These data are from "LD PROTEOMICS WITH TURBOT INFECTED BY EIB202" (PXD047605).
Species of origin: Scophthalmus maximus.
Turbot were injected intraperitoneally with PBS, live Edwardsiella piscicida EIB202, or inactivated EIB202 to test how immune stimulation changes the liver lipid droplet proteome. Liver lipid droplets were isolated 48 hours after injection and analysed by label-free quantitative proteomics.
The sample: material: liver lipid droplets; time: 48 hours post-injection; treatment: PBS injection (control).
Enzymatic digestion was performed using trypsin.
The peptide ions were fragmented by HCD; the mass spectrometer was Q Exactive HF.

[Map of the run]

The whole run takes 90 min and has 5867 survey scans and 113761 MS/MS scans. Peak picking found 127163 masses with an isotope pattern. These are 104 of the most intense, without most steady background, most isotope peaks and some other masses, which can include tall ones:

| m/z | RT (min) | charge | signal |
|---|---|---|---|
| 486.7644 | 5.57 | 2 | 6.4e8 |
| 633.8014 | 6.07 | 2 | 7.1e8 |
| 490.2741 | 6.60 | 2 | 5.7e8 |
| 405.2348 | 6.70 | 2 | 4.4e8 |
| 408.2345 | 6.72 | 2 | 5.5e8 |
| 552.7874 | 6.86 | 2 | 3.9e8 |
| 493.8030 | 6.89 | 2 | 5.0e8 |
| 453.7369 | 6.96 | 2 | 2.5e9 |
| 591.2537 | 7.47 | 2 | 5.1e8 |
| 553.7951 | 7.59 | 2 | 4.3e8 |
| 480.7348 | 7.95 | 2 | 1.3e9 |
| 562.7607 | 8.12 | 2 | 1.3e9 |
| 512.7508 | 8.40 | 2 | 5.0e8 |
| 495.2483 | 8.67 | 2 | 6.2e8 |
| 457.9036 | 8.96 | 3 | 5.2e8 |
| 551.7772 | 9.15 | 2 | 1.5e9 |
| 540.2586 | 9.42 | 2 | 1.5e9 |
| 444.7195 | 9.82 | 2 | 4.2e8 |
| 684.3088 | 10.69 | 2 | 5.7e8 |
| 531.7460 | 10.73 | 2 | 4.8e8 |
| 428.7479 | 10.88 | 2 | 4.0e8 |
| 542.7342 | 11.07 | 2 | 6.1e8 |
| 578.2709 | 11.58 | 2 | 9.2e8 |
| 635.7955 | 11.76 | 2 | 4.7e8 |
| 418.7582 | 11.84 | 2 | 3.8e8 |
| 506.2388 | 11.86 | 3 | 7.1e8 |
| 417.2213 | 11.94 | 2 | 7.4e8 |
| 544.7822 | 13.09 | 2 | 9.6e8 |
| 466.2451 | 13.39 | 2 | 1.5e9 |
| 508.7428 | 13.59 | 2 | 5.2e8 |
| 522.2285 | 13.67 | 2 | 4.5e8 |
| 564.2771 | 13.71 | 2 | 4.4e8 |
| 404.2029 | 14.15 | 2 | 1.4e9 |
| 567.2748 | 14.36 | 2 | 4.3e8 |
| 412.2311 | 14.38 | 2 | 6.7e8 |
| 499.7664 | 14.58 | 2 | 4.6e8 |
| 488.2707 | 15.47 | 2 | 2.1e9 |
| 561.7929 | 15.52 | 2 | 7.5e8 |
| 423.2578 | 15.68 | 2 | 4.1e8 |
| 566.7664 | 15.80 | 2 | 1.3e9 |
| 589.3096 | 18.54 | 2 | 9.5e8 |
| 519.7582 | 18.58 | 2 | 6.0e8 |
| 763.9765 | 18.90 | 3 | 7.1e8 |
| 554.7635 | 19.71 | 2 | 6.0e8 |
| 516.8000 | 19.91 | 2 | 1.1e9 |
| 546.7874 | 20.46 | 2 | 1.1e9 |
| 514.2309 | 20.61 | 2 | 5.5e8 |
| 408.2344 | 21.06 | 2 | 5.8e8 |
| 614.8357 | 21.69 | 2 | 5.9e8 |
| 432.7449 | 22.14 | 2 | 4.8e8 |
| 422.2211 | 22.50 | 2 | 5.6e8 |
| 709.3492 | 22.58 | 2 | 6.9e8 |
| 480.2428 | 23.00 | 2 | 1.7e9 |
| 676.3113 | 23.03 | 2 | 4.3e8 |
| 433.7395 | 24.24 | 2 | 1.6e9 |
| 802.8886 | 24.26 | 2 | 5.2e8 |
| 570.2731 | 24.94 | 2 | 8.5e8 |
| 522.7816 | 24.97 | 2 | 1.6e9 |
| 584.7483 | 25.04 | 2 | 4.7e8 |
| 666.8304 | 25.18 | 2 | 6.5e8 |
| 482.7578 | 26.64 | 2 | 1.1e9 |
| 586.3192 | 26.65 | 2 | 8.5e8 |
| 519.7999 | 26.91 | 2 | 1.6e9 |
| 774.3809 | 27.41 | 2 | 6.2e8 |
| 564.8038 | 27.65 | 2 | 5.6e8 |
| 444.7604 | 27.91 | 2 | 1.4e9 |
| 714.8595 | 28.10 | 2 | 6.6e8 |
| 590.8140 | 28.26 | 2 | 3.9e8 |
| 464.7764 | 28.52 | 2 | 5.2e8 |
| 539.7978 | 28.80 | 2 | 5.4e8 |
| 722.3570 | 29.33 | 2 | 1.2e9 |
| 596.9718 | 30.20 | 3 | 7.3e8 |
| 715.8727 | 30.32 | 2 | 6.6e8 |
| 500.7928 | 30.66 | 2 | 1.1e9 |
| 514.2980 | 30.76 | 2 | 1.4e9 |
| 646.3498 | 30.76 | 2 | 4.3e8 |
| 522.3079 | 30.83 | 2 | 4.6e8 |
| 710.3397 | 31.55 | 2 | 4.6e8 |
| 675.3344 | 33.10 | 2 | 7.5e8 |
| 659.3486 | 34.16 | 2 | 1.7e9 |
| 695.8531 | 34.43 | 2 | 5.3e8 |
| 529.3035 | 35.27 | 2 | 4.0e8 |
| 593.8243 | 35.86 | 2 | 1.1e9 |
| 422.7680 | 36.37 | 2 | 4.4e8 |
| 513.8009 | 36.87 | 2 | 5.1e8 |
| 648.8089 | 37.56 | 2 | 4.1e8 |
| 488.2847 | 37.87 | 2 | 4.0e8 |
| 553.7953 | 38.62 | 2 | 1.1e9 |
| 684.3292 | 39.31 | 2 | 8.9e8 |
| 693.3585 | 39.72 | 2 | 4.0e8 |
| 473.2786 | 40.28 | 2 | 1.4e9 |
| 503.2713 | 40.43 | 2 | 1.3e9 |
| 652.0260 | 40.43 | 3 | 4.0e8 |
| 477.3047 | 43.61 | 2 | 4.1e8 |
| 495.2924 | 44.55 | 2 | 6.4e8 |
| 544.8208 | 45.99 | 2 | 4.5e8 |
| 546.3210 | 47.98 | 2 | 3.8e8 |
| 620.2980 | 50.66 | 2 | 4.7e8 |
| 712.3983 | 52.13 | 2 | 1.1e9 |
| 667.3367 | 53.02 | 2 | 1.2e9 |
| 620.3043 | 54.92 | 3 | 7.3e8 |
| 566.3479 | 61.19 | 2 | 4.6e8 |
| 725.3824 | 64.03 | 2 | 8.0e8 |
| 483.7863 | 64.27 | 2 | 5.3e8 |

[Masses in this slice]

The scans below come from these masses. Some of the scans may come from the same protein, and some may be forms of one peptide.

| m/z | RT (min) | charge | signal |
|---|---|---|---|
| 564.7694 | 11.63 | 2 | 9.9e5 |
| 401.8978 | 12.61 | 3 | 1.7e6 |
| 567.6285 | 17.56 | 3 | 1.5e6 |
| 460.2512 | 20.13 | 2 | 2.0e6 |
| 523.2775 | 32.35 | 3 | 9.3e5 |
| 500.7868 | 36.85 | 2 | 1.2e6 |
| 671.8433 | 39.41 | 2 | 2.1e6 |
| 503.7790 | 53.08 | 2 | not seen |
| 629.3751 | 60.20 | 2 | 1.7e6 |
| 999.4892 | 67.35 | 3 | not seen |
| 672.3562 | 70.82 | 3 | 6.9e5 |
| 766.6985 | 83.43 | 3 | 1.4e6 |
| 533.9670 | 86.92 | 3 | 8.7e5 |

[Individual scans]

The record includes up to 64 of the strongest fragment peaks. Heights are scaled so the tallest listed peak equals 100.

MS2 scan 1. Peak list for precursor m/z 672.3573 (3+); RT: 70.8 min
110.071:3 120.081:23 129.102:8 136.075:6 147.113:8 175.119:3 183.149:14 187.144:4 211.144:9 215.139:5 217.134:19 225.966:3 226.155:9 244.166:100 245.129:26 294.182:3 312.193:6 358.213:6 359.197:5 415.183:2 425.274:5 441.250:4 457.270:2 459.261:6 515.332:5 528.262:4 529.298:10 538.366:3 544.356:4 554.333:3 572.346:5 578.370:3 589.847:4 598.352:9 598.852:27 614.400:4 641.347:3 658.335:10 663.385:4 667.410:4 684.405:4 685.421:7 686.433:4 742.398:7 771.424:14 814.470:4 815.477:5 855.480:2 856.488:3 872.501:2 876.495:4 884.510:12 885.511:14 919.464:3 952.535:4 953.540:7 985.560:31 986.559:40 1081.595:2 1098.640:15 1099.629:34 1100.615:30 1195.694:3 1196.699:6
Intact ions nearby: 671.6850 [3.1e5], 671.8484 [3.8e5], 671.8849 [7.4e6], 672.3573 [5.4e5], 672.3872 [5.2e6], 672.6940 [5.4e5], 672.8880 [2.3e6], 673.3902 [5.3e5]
Putative peptide: LIHLTPADYDDFVNIIR - moderate
Source protein: SWIM-type domain-containing protein (F2P81_020409, A0A6A4S634), if the peptide is right
Matched peaks: 120.081 = imm(F), 136.075 = imm(Y), 515.332 = y(4), 876.495 = y(7), 614.400 = y(5), 110.071 = imm(H), 175.119 = y(1), 578.370 = b(5)
Probable second peptide in the scan: FPITLLEGIDPK, 2+, precursor 671.88. Ions: 147.113 = y(1), 244.166 = y(2), 245.129 = b(2), 358.213 = b(3), 459.261 = b(4), 529.298 = y(5), 572.346 = b(5), 771.424 = y(7), 814.470 = b(7), 884.510 = y(8), 985.560 = y(9), 1098.640 = y(10), 1195.694 = y(11)

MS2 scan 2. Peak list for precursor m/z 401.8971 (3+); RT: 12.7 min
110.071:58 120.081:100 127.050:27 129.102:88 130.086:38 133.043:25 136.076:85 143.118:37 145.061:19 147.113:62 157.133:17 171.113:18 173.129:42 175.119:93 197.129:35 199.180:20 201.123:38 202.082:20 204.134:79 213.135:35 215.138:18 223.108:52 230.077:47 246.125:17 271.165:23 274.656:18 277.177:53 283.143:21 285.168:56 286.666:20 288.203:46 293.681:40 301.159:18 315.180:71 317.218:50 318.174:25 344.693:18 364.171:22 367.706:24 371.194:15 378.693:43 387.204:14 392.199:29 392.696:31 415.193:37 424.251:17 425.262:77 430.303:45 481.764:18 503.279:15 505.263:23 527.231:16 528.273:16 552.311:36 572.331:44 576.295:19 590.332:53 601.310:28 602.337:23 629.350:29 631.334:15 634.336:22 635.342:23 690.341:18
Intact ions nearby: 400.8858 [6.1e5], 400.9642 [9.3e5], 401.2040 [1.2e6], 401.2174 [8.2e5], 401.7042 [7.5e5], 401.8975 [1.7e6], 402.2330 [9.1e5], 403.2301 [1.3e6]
Putative peptide: KKDEIC(cam)LLGK - strong
Source protein: Plasma retinol-binding protein II (RBP4, A0A2U9CMF5)
Matched peaks: 129.102 = b(2)++, 204.134 = y(2), 147.113 = y(1), 590.332 = y(5), 317.218 = y(3), 430.303 = y(4), 378.693 = b(6)-H2O++, 130.086 = y(1)-NH3, 133.043 = imm(C(cam)), 387.204 = internal IC(cam)L

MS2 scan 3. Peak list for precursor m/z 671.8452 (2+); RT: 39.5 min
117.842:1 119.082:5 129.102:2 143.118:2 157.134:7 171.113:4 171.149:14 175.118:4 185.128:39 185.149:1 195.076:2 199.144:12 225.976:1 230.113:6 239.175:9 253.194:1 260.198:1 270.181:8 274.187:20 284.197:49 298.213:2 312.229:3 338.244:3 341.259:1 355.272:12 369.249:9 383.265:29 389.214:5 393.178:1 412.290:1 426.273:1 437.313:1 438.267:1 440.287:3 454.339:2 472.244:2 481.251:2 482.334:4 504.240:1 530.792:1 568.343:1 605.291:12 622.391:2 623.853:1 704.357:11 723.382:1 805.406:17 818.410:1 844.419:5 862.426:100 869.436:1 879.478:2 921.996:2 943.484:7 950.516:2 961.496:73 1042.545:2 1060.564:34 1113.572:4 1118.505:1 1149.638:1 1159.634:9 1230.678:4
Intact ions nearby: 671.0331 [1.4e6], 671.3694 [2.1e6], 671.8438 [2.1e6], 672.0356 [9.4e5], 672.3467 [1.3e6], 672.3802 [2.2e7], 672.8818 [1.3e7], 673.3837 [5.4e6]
Putative peptide: TQYAGVWYAVGK - very weak
Source protein: Plasma retinol-binding protein II (RBP4, A0A2U9CMF5), if the peptide is right
Matched peaks: 230.113 = b(2), 1113.572 = y(10), 879.478 = y(8), 129.102 = y(1)-H2O, 950.516 = y(9), 393.178 = b(3), 723.382 = y(6)
Probable second peptide in the scan: IAVVVGTVTDDVR, 2+, precursor 672.37. Ions: 175.118 = y(1), 185.128 = b(2), 274.187 = y(2), 284.197 = b(3), 383.265 = b(4), 389.214 = y(3), 482.334 = b(5), 504.240 = y(4), 605.291 = y(5), 704.357 = y(6), 805.406 = y(7), 862.426 = y(8), 961.496 = y(9), 1060.564 = y(10), 1159.634 = y(11), 1230.678 = y(12)

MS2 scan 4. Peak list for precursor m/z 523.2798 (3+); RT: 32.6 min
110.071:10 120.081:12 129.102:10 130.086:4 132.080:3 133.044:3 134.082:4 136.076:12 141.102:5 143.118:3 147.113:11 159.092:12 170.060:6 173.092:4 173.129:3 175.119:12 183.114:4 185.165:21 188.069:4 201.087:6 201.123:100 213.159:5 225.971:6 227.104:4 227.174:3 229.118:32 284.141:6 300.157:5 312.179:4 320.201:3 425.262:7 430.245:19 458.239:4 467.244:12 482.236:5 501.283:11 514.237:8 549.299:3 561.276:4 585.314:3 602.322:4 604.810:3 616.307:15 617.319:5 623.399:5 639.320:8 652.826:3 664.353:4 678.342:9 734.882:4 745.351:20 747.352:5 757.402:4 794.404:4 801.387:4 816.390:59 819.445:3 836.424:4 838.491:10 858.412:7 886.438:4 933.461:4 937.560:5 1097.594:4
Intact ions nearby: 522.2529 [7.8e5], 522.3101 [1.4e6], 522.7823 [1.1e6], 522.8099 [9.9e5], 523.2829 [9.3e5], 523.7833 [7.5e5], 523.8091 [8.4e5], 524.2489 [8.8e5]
Putative peptide: VIEEC(cam)VSQVVLHR - very strong
Source protein: Protein diaphanous homolog 2 (DIAPH2, A0A8D3D551)
Matched peaks: 185.165 = a(2), 175.119 = y(1), 838.491 = y(7), 110.071 = imm(H), 678.342 = y(11)++, 425.262 = y(3), 623.399 = y(5), 937.560 = y(8), 213.159 = b(2), 312.179 = y(2), 1097.594 = y(9), 734.882 = y(12)++, 133.044 = imm(C(cam)), 549.299 = y(9)++, 604.810 = y(10)-H2O++
Probable second peptide in the scan: DLAEDAPWK, 2+, precursor 522.75. Ions: 147.113 = y(1), 229.118 = b(2), 300.157 = b(3), 430.245 = y(3), 501.283 = y(4), 616.307 = y(5), 745.351 = y(6), 816.390 = y(7)

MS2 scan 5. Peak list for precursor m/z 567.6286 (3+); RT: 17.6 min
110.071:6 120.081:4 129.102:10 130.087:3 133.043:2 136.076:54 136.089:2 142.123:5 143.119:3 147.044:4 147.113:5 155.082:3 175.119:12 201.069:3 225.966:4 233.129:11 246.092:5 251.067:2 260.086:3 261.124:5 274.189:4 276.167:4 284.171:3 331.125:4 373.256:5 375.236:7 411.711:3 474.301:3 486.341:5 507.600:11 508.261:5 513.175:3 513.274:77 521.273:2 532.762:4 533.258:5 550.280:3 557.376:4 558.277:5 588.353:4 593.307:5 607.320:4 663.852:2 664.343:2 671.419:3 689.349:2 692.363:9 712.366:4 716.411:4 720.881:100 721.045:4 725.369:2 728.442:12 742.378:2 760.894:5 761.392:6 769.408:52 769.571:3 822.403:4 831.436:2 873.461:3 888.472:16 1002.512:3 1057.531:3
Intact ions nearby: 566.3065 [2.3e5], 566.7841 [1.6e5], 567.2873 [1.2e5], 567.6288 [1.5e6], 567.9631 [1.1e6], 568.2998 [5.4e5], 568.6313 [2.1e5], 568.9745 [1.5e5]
Putative peptide: YPGGLRPEDQNVVTR - very strong
Source protein: Plasma retinol-binding protein II (RBP4, A0A2U9CMF5)
Matched peaks: 720.881 = y(13)++, 513.274 = y(14)+++, 136.076 = imm(Y), 769.408 = y(14)++, 175.119 = y(1), 233.129 = a(2), 692.363 = y(12)++, 375.236 = y(3), 761.392 = y(14)-NH3++ iso1, 261.124 = b(2), 760.894 = y(14)-NH3++, 588.353 = y(5), 276.167 = y(2), 716.411 = y(6), 607.320 = y(10)++, 712.366 = y(13)-NH3++, 1057.531 = y(9), 474.301 = y(4), 155.082 = internal PG, 831.436 = y(7), 663.852 = y(11)++

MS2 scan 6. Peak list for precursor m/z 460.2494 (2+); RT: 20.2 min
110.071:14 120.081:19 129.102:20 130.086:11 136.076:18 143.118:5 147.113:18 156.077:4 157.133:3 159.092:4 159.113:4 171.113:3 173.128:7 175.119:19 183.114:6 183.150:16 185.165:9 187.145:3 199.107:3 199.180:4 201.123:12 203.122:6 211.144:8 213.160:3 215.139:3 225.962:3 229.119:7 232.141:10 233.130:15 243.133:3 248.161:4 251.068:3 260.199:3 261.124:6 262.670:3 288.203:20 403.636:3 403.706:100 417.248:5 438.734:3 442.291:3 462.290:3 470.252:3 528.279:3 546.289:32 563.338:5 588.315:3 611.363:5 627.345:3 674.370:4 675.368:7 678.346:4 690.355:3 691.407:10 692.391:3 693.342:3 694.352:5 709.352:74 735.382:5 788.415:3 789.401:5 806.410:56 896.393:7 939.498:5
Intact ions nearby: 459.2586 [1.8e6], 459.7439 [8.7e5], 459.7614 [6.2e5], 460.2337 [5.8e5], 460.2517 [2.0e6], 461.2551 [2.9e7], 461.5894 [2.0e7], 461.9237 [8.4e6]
Putative peptide: LPYEEIR - very strong
Source protein: Protein diaphanous homolog 2 (DIAPH2, A0A8D3D551)
Matched peaks: 403.706 = y(6)++, 709.352 = y(5), 806.410 = y(6), 546.289 = y(4), 288.203 = y(2), 175.119 = y(1), 136.076 = imm(Y), 183.150 = a(2), 233.130 = internal PY-CO, 211.144 = b(2), 261.124 = internal PY, 417.248 = y(3), 215.139 = internal EI-CO, 528.279 = y(4)-H2O, 243.133 = internal EI

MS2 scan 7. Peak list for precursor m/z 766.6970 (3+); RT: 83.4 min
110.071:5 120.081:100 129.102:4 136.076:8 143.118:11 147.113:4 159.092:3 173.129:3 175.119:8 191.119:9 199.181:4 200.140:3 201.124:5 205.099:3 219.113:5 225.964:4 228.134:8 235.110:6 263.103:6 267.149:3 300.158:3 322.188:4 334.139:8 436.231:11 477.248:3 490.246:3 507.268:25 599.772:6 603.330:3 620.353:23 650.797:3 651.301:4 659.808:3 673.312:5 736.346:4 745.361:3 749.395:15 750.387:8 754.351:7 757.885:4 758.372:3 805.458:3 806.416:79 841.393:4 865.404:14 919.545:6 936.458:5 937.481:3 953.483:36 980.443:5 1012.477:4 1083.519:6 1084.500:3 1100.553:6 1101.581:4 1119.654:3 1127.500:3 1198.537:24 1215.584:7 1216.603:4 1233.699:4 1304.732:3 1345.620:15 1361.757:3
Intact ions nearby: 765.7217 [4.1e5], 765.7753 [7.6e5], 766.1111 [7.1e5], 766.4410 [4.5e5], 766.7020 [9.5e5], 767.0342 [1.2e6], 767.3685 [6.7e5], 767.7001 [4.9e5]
Putative peptide: AFDPHSVSLEDFFGELANFR - very strong
Source protein: Protein diaphanous homolog 2 (DIAPH2, A0A8D3D551)
Matched peaks: 120.081 = imm(F), 806.416 = y(7), 953.483 = y(8), 507.268 = y(4), 1198.537 = b(11), 620.353 = y(5), 1345.620 = b(12), 749.395 = y(6), 436.231 = y(3), 191.119 = a(2), 175.119 = y(1), 334.139 = b(3), 754.351 = b(7), 1215.584 = y(10), 235.110 = internal FD-CO, 1083.519 = b(10), 263.103 = internal FD, 599.772 = b(11)++, 1100.553 = y(9), 110.071 = imm(H), 201.124 = internal SL, 980.443 = b(18)-NH3++, 673.312 = b(12)++, 936.458 = b(9)-H2O, 219.113 = b(2), 322.188 = y(2), 841.393 = b(8), 736.346 = b(7)-H2O, 173.129 = internal SL-CO, 477.248 = y(8)++, 490.246 = y(4)-NH3, 603.330 = y(5)-NH3, 205.099 = internal FG, 300.158 = internal GEL

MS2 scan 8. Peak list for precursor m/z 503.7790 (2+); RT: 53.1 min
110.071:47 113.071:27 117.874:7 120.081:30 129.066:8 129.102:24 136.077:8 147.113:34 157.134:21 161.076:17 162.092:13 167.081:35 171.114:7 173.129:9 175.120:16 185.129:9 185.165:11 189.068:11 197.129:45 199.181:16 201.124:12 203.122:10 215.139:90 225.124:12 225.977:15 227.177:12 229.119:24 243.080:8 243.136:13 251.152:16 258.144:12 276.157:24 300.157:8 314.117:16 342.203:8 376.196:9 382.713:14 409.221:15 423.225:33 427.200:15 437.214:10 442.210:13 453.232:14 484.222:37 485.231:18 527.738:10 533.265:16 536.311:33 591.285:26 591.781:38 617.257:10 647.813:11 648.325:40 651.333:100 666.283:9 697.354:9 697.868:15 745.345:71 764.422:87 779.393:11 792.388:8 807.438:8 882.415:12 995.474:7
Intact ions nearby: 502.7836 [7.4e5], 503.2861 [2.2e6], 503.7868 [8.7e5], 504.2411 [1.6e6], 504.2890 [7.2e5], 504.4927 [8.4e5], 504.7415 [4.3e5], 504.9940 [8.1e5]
Putative peptide: EIIDLFEK - strong
Source protein: Protein diaphanous homolog 2 (DIAPH2, A0A8D3D551)
Matched peaks: 651.333 = y(5), 215.139 = a(2), 764.422 = y(6), 147.113 = y(1), 423.225 = y(3), 536.311 = y(4), 120.081 = imm(F), 129.102 = y(1)-H2O, 276.157 = y(2), 453.232 = b(4)-H2O, 382.713 = y(6)++, 243.136 = b(2), 258.144 = y(2)-H2O, 225.124 = b(2)-H2O, 342.203 = internal IID

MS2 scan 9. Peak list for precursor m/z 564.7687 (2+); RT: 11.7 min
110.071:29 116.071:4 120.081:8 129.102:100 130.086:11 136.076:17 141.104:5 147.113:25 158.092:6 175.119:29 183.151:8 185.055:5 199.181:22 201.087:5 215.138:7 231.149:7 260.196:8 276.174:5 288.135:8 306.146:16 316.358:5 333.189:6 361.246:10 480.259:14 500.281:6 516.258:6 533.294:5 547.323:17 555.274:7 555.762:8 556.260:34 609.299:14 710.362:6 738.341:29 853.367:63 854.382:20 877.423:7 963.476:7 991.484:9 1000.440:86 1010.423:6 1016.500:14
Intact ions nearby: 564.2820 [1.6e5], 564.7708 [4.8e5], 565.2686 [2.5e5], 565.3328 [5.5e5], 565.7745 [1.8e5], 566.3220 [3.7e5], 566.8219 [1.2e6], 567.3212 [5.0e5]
Putative peptide: KFDEEFSAR - very strong
Source protein: Protein diaphanous homolog 2 (DIAPH2, A0A8D3D551)
Matched peaks: 1000.440 = y(8), 853.367 = y(7), 556.260 = prec-NH3++, 738.341 = y(6), 175.119 = y(1), 306.146 = internal FSA, 609.299 = y(5), 480.259 = y(4), 288.135 = internal FSA-H2O, 120.081 = imm(F), 555.762 = prec-H2O++, 333.189 = y(3), 158.092 = y(1)-NH3, 276.174 = b(2)

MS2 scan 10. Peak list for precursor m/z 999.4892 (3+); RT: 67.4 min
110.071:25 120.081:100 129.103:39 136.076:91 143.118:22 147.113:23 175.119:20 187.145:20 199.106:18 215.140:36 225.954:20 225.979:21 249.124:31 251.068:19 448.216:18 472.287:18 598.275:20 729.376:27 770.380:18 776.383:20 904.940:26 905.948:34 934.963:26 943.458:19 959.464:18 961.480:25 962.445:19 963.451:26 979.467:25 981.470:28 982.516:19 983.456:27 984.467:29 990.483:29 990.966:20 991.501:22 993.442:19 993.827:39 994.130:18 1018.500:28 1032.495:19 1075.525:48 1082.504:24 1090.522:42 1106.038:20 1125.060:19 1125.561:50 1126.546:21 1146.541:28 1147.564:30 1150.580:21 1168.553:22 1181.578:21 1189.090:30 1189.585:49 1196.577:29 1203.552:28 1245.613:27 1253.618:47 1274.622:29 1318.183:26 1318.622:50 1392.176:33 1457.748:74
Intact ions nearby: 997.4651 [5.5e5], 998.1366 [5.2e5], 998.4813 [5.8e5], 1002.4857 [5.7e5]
Putative peptide: LTFEEQVNNIRPDIMNVTFAC(cam)EEVK - strong
Source protein: Protein diaphanous homolog 2 (DIAPH2, A0A8D3D551)
Matched peaks: 120.081 = imm(F), 1125.561 = y(19)++ iso1, 1189.585 = y(20)++ iso1, 1075.525 = b(9), 1253.618 = y(21)++, 993.827 = prec-NH3+++, 129.103 = y(1)-H2O, 215.140 = b(2), 1189.090 = y(20)++, 1196.577 = y(10), 984.467 = y(8) iso1, 1018.500 = y(17)++, 983.456 = y(8), 904.940 = y(15)++, 961.480 = b(8), 1082.504 = y(9), 147.113 = y(1), 187.145 = a(2), 1125.060 = y(19)++, 943.458 = b(8)-H2O, 770.380 = b(13)-NH3++

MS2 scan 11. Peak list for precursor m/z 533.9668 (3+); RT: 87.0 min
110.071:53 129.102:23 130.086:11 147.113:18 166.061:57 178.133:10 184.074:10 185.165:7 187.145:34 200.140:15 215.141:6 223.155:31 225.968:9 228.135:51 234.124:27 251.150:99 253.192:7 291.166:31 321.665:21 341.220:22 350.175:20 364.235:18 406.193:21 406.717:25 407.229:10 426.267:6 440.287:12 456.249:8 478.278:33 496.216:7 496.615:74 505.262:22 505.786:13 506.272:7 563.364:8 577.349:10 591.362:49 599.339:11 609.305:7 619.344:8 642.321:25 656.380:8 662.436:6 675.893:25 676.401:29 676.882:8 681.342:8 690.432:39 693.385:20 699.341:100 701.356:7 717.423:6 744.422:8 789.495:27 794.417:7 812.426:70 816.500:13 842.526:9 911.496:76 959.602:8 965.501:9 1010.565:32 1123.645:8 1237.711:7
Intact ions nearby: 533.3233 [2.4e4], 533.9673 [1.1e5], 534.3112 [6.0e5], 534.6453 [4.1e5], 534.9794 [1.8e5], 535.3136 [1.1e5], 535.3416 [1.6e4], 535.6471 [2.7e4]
Putative peptide: not identified

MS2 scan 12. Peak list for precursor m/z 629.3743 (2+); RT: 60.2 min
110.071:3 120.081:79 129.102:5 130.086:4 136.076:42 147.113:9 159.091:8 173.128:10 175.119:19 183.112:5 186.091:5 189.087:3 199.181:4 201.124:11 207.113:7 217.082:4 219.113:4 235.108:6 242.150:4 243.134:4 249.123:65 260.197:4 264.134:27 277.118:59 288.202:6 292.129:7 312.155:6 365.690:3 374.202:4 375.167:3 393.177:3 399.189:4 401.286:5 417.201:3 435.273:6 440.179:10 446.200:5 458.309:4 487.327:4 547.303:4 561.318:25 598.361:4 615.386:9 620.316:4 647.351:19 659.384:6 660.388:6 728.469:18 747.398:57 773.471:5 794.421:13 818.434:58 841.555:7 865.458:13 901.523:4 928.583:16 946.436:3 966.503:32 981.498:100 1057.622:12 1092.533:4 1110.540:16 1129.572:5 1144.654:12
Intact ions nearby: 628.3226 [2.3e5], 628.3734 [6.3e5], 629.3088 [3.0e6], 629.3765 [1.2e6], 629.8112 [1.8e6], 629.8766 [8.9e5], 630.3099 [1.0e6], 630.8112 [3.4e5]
Putative peptide: LSESLIQNLIK - strong
Source protein: Protein diaphanous homolog 2 (DIAPH2, A0A8D3D551)
Matched peaks: 728.469 = y(6), 928.583 = y(8), 1144.654 = y(10), 1057.622 = y(9), 201.124 = b(2), 173.128 = a(2), 147.113 = y(1), 615.386 = y(5), 841.555 = y(7), 312.155 = b(3)-H2O, 183.112 = b(2)-H2O, 129.102 = y(1)-H2O, 260.197 = y(2), 399.189 = b(4)-H2O, 487.327 = y(4), 130.086 = y(1)-NH3, 598.361 = y(5)-NH3, 417.201 = b(4)
Probable second peptide in the scan: FEYAWC(cam)LIR, 2+, precursor 629.30. Ions: 175.119 = y(1), 277.118 = b(2), 288.202 = y(2), 401.286 = y(3), 440.179 = b(3), 561.318 = y(4), 747.398 = y(5), 818.434 = y(6), 981.498 = y(7), 1110.540 = y(8)

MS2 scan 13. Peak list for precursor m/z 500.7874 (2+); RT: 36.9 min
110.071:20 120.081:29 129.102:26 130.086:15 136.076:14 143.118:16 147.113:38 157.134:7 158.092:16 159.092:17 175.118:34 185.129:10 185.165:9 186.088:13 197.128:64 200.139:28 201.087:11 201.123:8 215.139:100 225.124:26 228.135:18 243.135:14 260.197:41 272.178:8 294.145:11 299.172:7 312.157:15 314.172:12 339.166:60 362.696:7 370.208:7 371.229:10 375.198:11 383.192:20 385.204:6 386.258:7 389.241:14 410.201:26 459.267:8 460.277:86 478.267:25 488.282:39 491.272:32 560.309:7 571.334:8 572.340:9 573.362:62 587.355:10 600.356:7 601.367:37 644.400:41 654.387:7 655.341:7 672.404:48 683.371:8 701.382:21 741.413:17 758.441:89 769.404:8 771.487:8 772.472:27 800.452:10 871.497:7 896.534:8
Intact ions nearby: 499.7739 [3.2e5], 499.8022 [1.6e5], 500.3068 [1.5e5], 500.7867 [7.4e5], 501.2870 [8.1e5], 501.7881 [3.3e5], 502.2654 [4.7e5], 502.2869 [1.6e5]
Putative peptide: ELNALAELK - very strong
Source protein: Protein diaphanous homolog 2 (DIAPH2, A0A8D3D551)
Matched peaks: 215.139 = a(2), 758.441 = y(7), 460.277 = y(4), 573.362 = y(5), 339.166 = b(3)-H2O, 260.197 = y(2), 644.400 = y(6), 147.113 = y(1), 200.139 = internal LN-CO, 410.201 = b(4)-H2O, 129.102 = y(1)-H2O, 225.124 = b(2)-H2O, 228.135 = internal LN, 741.413 = y(7)-NH3, 158.092 = internal NA-CO, 130.086 = y(1)-NH3, 243.135 = b(2), 389.241 = y(3), 186.088 = internal NA, 314.172 = internal LAE, 201.087 = internal AE, 185.129 = internal AL, 371.229 = y(3)-H2O, 157.134 = internal AL-CO, 299.172 = internal LNA, 370.208 = internal NALA
Probable second peptide in the scan: ESLAILAER, 2+, precursor 501.29. Ions: 175.118 = y(1), 375.198 = y(3), 488.282 = y(4), 601.367 = y(5), 672.404 = y(6)

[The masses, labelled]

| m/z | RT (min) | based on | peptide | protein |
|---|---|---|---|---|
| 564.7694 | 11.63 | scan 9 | KFDEEFSAR | DIAPH2 |
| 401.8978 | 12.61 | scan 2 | KKDEIC(cam)LLGK | RBP4 |
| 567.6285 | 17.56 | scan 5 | YPGGLRPEDQNVVTR | RBP4 |
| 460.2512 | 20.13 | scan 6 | LPYEEIR | DIAPH2 |
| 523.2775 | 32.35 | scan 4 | VIEEC(cam)VSQVVLHR | DIAPH2 |
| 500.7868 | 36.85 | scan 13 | ELNALAELK | DIAPH2 |
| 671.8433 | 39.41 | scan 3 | TQYAGVWYAVGK (only a guess) | RBP4, if the peptide is right |
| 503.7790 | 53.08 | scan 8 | EIIDLFEK | DIAPH2 |
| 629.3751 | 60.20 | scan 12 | LSESLIQNLIK | DIAPH2 |
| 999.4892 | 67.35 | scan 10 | LTFEEQVNNIRPDIMNVTFAC(cam)EEVK | DIAPH2 |
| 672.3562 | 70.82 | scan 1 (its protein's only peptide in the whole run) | LIHLTPADYDDFVNIIR (uncertain) | SWIM-type domain-containing protein (A0A6A4S634), if the peptide is right (rests on one peptide) |
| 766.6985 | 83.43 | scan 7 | AFDPHSVSLEDFFGELANFR | DIAPH2 |
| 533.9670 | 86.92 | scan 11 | not assigned | - |

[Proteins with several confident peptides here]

- Scans 2 and 5: 2 peptides of Plasma retinol-binding protein II (RBP4, A0A2U9CMF5). These scans cover residues 202-226 of its 249 residues. Scan 3 may belong here too.
- Scans 4, 6, 7, 8, 9, 10, 12 and 13: 8 peptides of Protein diaphanous homolog 2 (DIAPH2, A0A8D3D551). These scans cover residues 89-96, 437-449, 492-500, 734-740, 751-761, 768-776, 809-833 and 988-1007 of its 1130 residues.